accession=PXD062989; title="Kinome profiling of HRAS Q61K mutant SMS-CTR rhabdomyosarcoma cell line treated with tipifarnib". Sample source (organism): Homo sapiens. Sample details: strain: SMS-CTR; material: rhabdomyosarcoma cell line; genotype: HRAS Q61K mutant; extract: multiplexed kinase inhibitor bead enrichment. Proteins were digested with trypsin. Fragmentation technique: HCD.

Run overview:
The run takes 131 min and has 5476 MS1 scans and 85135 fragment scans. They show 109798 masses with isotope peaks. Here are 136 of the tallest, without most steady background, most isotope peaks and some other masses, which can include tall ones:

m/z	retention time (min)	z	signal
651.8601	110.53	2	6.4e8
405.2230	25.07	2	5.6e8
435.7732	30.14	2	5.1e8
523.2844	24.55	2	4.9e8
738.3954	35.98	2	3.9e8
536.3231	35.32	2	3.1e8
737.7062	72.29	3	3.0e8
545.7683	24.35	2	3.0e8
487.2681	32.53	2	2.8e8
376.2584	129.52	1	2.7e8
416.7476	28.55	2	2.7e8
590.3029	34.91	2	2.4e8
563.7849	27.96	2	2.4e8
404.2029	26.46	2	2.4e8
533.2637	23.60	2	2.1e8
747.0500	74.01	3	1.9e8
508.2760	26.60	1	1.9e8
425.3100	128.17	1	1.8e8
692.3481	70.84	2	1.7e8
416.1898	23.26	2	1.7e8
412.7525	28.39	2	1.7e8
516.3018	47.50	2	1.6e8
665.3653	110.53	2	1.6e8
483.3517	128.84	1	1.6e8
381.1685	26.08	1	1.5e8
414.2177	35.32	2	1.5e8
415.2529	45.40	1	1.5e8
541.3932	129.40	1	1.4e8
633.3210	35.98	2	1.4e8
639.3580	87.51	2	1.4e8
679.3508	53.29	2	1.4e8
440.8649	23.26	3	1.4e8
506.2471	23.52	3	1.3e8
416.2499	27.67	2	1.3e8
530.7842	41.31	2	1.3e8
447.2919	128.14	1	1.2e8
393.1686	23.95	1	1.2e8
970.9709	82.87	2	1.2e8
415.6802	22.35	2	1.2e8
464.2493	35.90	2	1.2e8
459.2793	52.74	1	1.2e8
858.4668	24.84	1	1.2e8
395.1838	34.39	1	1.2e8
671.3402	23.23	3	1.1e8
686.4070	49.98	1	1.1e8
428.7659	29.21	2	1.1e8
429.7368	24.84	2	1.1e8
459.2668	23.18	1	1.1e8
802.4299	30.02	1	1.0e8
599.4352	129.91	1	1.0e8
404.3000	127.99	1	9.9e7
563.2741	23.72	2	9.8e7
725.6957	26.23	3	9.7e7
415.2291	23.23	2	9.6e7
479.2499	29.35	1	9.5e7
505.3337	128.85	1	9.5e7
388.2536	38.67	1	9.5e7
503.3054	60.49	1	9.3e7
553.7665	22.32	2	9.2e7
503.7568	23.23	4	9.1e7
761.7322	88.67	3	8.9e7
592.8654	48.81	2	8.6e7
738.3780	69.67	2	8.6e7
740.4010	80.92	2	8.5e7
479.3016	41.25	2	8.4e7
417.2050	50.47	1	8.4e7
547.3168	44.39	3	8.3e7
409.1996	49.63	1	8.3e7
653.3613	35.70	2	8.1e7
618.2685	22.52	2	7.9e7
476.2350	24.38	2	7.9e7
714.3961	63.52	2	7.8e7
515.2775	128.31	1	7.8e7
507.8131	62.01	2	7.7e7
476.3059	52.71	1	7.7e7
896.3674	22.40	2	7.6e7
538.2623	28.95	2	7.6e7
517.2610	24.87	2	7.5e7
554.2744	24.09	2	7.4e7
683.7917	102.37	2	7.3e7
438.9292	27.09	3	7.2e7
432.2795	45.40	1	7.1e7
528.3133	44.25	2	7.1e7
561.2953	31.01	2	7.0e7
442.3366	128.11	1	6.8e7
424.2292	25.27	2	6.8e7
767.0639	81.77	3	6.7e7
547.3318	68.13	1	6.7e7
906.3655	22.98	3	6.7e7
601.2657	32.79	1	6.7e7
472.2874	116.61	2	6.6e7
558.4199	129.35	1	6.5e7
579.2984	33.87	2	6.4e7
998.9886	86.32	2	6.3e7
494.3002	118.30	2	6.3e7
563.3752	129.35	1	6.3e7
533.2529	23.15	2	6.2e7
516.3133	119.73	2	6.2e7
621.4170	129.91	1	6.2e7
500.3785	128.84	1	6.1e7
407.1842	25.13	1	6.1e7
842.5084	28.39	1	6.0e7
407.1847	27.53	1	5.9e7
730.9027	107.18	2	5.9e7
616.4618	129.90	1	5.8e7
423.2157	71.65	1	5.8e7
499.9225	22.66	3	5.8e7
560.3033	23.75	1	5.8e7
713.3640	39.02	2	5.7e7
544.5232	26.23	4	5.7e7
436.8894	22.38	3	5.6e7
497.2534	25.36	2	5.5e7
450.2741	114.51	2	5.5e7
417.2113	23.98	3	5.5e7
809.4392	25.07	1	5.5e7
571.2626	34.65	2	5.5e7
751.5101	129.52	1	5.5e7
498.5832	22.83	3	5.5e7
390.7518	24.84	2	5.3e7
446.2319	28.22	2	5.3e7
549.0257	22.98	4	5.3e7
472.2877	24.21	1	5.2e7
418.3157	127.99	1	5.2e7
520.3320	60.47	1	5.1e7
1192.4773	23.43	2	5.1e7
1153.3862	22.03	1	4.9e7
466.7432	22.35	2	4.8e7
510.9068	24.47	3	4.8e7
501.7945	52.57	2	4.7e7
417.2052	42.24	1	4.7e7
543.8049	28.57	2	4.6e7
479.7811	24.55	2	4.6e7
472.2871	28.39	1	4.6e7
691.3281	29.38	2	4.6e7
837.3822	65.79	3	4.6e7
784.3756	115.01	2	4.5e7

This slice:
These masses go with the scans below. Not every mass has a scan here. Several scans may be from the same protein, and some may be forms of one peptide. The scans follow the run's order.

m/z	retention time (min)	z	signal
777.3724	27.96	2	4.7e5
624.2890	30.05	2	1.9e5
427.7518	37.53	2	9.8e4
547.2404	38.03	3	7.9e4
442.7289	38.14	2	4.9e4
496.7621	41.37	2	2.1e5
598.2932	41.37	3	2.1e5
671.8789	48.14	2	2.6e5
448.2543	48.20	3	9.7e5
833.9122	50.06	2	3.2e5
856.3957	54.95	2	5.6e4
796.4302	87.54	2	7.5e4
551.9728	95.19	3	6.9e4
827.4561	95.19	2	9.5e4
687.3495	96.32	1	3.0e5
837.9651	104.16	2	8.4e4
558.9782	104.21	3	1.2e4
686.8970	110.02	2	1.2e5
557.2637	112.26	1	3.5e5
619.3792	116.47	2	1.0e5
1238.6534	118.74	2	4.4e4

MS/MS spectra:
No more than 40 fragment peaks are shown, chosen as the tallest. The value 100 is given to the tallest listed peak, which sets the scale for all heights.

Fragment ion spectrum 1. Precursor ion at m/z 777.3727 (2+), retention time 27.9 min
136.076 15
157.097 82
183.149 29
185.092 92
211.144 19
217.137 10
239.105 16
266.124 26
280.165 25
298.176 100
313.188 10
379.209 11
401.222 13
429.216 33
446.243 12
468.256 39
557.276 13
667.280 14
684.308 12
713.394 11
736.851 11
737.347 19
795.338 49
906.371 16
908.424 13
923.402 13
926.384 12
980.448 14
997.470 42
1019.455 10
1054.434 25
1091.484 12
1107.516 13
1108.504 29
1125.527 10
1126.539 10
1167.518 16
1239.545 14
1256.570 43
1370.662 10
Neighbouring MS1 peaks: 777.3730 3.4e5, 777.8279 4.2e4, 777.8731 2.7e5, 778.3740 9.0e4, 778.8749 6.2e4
Proposed sequence: SPIMQGNTEQHQLA
How sure: highly likely
Also possible: none
Labelled peaks: 298.176 b3, 185.092 b2, 157.097 a2, 1256.570 y11, 997.470 y9, 468.256 y4, 429.216 b4, 1108.504 y10-NH3, 183.149 internal PI-CO, 266.124 internal QH, 280.165 b3-H2O, 211.144 internal PI, 980.448 y9-NH3, 1239.545 y11-NH3, 1107.516 y10-H2O, 401.222 a4, 557.276 b5, 379.209 internal HQL, 313.188 y3-H2O, 1126.539 y10 iso1, 1125.527 y10

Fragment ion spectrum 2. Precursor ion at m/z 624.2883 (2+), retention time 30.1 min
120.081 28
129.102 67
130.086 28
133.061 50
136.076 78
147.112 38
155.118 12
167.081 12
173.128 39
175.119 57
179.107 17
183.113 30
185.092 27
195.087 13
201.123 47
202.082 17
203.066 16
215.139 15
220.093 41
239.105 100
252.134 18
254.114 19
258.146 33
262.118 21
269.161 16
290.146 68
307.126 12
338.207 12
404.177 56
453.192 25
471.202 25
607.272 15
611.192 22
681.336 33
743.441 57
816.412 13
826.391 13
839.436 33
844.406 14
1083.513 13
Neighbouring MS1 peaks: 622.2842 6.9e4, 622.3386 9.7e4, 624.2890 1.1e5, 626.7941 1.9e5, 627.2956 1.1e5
Proposed sequence: HTMTPIYPSSN
How sure: almost certain
Also possible: none
Labelled peaks: 136.076 immonium Y, 404.177 y4, 133.061 y1, 220.093 y2, 681.336 b6, 453.192 b4-H2O, 471.202 b4, 202.082 y2-H2O, 203.066 y2-NH3, 844.406 b7, 826.391 b7-H2O, 816.412 a7, 307.126 y3

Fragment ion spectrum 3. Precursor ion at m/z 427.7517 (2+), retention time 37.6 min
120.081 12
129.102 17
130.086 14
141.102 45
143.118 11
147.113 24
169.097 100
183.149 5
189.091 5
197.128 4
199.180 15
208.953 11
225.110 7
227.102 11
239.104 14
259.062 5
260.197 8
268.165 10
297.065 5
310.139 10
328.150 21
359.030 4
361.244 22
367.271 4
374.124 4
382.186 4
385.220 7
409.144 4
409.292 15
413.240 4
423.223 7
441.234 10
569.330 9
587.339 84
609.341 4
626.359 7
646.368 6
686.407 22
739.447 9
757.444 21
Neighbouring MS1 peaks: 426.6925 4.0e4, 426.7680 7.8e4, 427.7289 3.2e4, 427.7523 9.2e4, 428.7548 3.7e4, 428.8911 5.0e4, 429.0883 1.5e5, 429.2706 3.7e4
Proposed sequence: PAVPETLK
How sure: almost certain
Also possible: none
Labelled peaks: 169.097 b2, 587.339 y5, 141.102 a2, 147.113 y1, 686.407 y6, 361.244 y3, 328.150 internal PET, 757.444 y7, 129.102 y1-H2O, 130.086 y1-NH3, 227.102 internal PE, 310.139 internal PET-H2O, 268.165 b3, 441.234 internal PETL, 569.330 y5-H2O, 260.197 y2, 197.128 internal VP

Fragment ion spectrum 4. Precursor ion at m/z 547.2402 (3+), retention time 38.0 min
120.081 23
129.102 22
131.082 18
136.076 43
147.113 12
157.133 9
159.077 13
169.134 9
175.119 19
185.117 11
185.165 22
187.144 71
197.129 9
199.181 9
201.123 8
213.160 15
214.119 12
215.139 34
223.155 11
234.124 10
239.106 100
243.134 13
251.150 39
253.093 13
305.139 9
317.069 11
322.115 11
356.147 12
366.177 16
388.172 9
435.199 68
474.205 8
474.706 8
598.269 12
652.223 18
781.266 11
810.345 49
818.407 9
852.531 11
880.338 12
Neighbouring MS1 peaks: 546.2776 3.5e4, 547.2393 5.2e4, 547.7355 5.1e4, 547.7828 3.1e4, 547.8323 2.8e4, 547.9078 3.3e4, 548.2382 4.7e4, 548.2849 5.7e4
Proposed sequence: GTEEYLHPDMYER
How sure: highly likely
Also possible: none
Labelled peaks: 810.345 y6, 136.076 immonium Y, 175.119 y1, 131.082 a2, 159.077 b2, 598.269 y4, 474.706 y7^2+ iso1, 474.205 y7^2+

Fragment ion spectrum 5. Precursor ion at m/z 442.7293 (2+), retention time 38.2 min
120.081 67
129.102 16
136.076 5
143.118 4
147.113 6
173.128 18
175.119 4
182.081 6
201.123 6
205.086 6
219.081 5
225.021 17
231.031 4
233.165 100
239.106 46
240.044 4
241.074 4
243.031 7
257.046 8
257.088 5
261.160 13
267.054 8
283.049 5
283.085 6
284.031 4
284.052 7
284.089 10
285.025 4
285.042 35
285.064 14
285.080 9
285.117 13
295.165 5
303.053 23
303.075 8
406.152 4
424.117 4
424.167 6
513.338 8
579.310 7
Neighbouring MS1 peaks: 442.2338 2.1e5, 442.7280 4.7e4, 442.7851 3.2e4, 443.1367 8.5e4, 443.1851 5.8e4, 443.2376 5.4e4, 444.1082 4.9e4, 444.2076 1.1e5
Proposed sequence: GTFGEVFK
How sure: less likely
Also possible: none
Labelled peaks: 120.081 immonium F, 129.102 y1-H2O, 579.310 y5, 147.113 y1

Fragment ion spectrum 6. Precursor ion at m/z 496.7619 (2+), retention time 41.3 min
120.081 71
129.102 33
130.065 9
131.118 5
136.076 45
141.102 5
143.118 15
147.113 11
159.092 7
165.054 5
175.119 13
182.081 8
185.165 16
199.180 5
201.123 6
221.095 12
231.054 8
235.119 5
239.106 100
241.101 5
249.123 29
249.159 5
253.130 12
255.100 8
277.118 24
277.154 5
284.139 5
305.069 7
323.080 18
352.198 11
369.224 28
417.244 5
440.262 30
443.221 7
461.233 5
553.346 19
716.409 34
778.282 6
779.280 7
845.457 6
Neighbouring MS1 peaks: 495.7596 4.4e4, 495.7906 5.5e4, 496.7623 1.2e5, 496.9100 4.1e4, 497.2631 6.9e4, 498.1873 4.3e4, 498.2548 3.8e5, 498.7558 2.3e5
Proposed sequence: FEYLAPPR
How sure: almost certain
Also possible: none
Labelled peaks: 120.081 immonium F, 136.076 immonium Y, 716.409 y6, 440.262 y4, 249.123 a2, 369.224 y3, 277.118 b2, 553.346 y5, 175.119 y1, 352.198 y3-NH3, 845.457 y7, 277.154 internal YL, 249.159 internal YL-CO

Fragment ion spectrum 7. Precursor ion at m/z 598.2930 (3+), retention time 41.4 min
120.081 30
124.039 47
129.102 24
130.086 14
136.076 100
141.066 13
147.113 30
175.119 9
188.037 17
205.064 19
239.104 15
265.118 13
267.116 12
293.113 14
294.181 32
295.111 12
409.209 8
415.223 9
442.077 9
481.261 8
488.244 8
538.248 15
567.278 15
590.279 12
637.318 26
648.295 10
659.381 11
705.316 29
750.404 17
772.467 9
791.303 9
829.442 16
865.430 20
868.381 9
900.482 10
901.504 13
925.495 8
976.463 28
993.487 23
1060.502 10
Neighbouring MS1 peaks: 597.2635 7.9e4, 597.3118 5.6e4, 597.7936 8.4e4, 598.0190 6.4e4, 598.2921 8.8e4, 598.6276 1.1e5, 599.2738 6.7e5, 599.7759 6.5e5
Proposed sequence: LVMHPIYAYGSEEQR
How sure: highly likely
Also possible: none
Labelled peaks: 136.076 immonium Y, 705.316 y6, 648.295 y5, 868.381 y7, 175.119 y1, 481.261 b4, 925.495 b8
Likely co-fragmented peptide: LEAELGNMQGLVEDFK, 3+, precursor 598.30. Ions: 147.113 y1, 294.181 y2, 409.209 y3, 538.248 y4, 637.318 y5, 750.404 y6

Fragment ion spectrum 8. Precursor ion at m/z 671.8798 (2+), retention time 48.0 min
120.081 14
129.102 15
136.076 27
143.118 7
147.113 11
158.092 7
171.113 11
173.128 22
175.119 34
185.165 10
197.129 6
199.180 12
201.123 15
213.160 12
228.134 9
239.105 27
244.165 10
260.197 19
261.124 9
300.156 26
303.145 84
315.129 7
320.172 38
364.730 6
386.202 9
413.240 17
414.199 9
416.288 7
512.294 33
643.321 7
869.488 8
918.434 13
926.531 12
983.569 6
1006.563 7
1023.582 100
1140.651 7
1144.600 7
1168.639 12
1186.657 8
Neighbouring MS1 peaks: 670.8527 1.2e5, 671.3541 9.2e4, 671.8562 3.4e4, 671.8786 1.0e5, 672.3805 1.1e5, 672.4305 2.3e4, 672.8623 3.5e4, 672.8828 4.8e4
Proposed sequence: YRPPELLLGER
How sure: almost certain
Also possible: none
Labelled peaks: 1023.582 y9, 303.145 b2-NH3, 320.172 b2, 175.119 y1, 512.294 y9^2+, 136.076 immonium Y, 300.156 internal LGE, 413.240 internal LLGE, 926.531 y8, 1168.639 b10, 171.113 internal LG, 869.488 b7, 643.321 b5, 158.092 y1-NH3, 143.118 internal LG-CO, 1006.563 y9-NH3

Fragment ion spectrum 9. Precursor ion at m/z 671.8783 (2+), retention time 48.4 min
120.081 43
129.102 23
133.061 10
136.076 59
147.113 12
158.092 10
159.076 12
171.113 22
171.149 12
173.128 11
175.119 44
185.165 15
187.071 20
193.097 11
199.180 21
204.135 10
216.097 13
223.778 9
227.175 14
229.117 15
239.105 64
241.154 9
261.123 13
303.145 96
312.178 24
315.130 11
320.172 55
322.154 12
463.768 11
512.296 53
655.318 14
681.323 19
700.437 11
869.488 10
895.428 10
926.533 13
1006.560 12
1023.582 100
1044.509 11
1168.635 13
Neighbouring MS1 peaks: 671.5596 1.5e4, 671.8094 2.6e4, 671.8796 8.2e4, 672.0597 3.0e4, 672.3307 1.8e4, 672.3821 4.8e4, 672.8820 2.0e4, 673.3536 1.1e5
Same precursor as scan 8 and at about the same time. The peaks in common include scan 8's b2, b7, b10, y1, y8, y9 and y9^2+.
Proposed sequence: YRPPELLLGER
How sure: almost certain
Also possible: none
Labelled peaks: 1023.582 y9, 303.145 b2-NH3, 136.076 immonium Y, 320.172 b2, 512.296 y9^2+, 175.119 y1, 171.113 internal LG, 199.180 internal LL-CO, 187.071 internal GE, 227.175 internal LL, 926.533 y8, 1168.635 b10, 159.076 internal GE-CO, 1006.560 y9-NH3, 700.437 y6, 463.768 y8^2+, 869.488 b7, 158.092 y1-NH3

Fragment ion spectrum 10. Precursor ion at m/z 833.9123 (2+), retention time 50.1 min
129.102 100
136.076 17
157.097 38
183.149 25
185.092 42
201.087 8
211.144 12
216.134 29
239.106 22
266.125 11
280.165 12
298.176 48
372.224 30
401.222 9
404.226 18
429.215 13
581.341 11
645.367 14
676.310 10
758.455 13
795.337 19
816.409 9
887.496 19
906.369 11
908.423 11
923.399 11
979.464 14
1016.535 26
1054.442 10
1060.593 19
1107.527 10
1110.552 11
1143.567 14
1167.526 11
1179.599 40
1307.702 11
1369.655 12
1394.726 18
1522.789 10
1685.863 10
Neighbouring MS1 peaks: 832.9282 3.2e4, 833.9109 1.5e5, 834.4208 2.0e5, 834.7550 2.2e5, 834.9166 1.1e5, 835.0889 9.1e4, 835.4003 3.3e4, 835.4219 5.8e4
Compared with scan 1, the neutral mass is about 113.08 Da heavier. Shared peaks include scan 1's b2, b3 and b4. Shifted by that mass: scan 1's y4 to 581.341 (y5 here), y9 to 1110.552 (y10 here), y11 to 1369.655 (y12 here).
Proposed sequence: SPIMQGNTEQHQLAL
How sure: highly likely
Also possible: none
Labelled peaks: 298.176 b3, 185.092 b2, 157.097 a2, 429.215 b4, 280.165 b3-H2O, 1369.655 y12, 1110.552 y10, 581.341 y5, 676.310 b12^2+, 401.222 a4

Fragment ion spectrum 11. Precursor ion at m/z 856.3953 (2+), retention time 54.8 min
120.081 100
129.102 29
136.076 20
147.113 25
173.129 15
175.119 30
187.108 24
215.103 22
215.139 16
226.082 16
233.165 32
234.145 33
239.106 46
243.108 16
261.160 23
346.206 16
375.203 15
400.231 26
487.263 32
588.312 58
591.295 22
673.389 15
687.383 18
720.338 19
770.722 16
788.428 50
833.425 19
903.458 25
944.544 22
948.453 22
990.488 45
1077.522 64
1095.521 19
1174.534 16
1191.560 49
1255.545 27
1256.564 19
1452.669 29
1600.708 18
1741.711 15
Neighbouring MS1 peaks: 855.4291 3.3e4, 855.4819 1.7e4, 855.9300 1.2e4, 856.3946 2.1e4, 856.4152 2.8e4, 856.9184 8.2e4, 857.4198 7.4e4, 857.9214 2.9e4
Proposed sequence: LTNQC(+57.02)FDIEEEVSK
How sure: almost certain
Also possible: none
Labelled peaks: 120.081 immonium F, 1077.522 y9-H2O, 234.145 y2, 129.102 y1-H2O, 1255.545 y10, 147.113 y1, 948.453 y8, 591.295 y5, 833.425 y7, 1095.521 y9, 720.338 y6, 215.139 b2

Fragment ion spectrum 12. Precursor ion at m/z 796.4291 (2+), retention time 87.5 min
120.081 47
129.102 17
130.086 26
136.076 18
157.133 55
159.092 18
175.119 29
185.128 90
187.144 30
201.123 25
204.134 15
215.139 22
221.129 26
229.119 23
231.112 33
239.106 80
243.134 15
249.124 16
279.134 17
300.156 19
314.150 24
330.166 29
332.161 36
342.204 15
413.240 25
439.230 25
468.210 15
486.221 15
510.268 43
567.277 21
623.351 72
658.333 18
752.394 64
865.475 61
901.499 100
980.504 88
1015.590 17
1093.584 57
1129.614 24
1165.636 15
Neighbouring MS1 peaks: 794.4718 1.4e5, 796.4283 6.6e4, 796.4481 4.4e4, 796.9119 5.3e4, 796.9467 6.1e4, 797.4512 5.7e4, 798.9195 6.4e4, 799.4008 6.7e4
Proposed sequence: FTTIDLPTDATVIGK
How sure: more likely than not
Also possible: none
Labelled peaks: 901.499 y9, 120.081 immonium F, 332.161 b3-H2O, 231.112 b2-H2O, 330.166 internal TID, 130.086 y1-NH3, 221.129 a2, 1129.614 y11, 129.102 y1-H2O, 249.124 b2, 486.221 internal PTDAT, 204.134 y2, 342.204 internal IDL

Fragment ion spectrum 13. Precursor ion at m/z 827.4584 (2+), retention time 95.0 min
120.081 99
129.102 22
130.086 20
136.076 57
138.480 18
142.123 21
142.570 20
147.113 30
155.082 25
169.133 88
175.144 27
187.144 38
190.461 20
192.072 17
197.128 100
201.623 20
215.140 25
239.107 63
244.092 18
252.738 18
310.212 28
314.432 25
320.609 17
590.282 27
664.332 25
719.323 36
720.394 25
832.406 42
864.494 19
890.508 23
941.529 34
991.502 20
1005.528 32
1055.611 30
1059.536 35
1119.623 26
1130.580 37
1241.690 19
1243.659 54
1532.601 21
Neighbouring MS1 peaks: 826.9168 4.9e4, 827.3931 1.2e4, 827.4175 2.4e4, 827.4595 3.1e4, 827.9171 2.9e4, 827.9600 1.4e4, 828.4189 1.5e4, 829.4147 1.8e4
Proposed sequence: LTPVLANILEADQEK
How sure: almost certain
Also possible: none
Labelled peaks: 197.128 b2-H2O, 1243.659 y11, 832.406 y7, 187.144 a2, 1130.580 y10, 719.323 y6, 1059.536 y9, 147.113 y1, 310.212 internal PVL, 590.282 y5, 720.394 y13^2+, 215.140 b2, 129.102 y1-H2O, 130.086 y1-NH3

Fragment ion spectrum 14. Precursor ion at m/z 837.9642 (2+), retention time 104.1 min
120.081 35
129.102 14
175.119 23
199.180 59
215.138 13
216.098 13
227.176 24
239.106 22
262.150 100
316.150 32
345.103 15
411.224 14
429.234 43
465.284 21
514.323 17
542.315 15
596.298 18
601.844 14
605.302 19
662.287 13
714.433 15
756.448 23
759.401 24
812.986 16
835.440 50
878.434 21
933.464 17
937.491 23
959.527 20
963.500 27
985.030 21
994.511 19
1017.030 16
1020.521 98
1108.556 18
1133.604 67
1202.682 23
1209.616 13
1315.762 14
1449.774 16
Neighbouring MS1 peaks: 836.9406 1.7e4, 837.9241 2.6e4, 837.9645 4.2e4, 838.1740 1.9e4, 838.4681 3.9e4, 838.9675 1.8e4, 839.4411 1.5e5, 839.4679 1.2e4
Proposed sequence: LLSDILGQGATANVFR
How sure: highly likely
Also possible: none
Labelled peaks: 1020.521 y10, 1133.604 y11, 199.180 a2, 835.440 y8, 429.234 b4, 120.081 immonium F, 316.150 internal LSD, 963.500 y9, 227.176 b2, 175.119 y1, 514.323 a5, 542.315 b5, 411.224 b4-H2O

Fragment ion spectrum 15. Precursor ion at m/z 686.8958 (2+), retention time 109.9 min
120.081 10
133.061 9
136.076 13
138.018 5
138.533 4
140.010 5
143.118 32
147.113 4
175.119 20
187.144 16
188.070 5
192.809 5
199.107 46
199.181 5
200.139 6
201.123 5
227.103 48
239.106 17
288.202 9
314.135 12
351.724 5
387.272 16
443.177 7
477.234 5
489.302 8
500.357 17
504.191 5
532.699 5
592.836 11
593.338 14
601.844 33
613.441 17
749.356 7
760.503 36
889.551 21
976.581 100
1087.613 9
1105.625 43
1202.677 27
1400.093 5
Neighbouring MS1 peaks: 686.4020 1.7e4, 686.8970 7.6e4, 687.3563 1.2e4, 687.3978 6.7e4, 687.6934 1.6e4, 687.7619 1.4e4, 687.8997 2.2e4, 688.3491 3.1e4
Proposed sequence: GLPESEFLIVLR
How sure: almost certain
Also possible: none
Labelled peaks: 976.581 y8, 227.103 internal PE, 199.107 internal PE-CO, 1105.625 y9, 760.503 y6, 601.844 y10^2+, 143.118 a2, 1202.677 y10, 889.551 y7, 175.119 y1, 500.357 y4, 613.441 y5, 387.272 y3, 593.338 y10-H2O^2+ iso1, 314.135 internal PES, 592.836 y10-H2O^2+, 120.081 immonium F, 288.202 y2, 1087.613 y9-H2O, 443.177 internal PESE, 477.234 internal SEFL

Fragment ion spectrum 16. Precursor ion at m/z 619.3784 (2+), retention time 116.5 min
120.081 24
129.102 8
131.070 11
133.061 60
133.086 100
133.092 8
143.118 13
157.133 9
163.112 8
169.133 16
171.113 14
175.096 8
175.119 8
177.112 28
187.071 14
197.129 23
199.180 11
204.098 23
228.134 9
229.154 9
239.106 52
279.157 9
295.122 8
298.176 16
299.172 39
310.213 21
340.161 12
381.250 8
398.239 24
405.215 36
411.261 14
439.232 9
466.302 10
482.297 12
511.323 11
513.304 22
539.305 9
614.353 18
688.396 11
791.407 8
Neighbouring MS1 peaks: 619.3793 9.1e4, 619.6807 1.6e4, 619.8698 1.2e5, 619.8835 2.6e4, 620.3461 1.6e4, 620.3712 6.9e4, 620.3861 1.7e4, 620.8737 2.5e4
Proposed sequence: GLQVLLTPVLAN
How sure: almost certain
Also possible: none
Labelled peaks: 133.061 y1, 299.172 b3, 398.239 b4, 204.098 y2, 513.304 y5, 310.213 internal PVL, 614.353 y6, 298.176 internal TPV, 187.071 y2-NH3, 171.113 b2, 411.261 internal LTPV, 143.118 a2, 511.323 b5, 381.250 internal PVLA

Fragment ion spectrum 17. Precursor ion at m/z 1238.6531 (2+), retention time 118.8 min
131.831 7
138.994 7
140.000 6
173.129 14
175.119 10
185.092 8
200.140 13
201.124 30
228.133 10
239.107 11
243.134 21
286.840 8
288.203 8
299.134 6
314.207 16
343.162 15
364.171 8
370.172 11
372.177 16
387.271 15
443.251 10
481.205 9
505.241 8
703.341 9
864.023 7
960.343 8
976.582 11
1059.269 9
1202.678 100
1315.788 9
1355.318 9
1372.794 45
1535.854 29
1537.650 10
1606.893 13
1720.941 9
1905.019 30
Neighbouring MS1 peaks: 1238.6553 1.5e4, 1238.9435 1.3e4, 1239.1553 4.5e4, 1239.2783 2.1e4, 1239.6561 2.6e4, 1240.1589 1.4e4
Compared with scan 15, the neutral mass is about 1103.51 Da heavier. Recurring here: that scan's y1, y2, y3, y8 and y10.
Proposed sequence: TVLEEPSNAYGLPESEFLIVLR
How sure: almost certain
Also possible: none
Labelled peaks: 1202.678 y10, 1372.794 y12, 201.124 b2, 1905.019 y17, 1535.854 y13, 243.134 internal LE, 372.177 internal LEE, 314.207 b3, 387.271 y3, 173.129 a2, 1606.893 y14, 976.582 y8, 370.172 internal PSNA, 443.251 b4, 175.119 y1, 1720.941 y15, 288.203 y2, 185.092 internal PS, 299.134 internal PSN

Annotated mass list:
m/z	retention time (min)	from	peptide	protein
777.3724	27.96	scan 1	SPIMQGNTEQHQLA	CDK9
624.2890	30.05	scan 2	HTMTPIYPSSN	TBK1
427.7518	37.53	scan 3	PAVPETLK	RPL7
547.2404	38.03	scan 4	GTEEYLHPDMYER	TBK1 (or a close relative)
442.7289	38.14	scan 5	GTFGEVFK (only a guess)	CDK9, if the peptide is right
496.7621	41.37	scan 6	FEYLAPPR	CDK9
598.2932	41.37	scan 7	LVMHPIYAYGSEEQR	GCDH
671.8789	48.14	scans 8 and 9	YRPPELLLGER	CDK9
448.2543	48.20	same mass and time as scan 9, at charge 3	YRPPELLLGER	CDK9
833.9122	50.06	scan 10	SPIMQGNTEQHQLAL	CDK9
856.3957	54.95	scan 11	LTNQC(+57.02)FDIEEEVSK	TBK1
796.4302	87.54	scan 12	FTTIDLPTDATVIGK (uncertain)	C2CD5, if the peptide is right
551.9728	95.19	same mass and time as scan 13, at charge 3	LTPVLANILEADQEK	TBK1
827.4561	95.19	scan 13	LTPVLANILEADQEK	TBK1
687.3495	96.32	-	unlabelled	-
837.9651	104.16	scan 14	LLSDILGQGATANVFR	TBK1
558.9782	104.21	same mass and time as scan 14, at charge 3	LLSDILGQGATANVFR	TBK1
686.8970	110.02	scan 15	GLPESEFLIVLR	TBK1
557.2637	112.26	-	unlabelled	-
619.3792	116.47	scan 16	GLQVLLTPVLAN	TBK1
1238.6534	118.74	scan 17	TVLEEPSNAYGLPESEFLIVLR	TBK1

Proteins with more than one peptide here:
- Scans 1, 6, 8, 9 and 10: 4 peptides of Cyclin-dependent kinase 9 (CDK9, P50750). These scans cover residues 194-204, 226-240 and 336-343 of its 372 residues. Scan 5 may belong here too.
- Scans 2, 4, 11, 13, 14, 15, 16 and 17: 8 peptides of Serine/threonine-protein kinase TBK1 (TBK1, Q9UHD2). These scans cover residues 10-25, 96-117, 175-187, 272-291, 633-646 and 671-681 of its 729 residues. 1 of the peptides could also come from a close relative.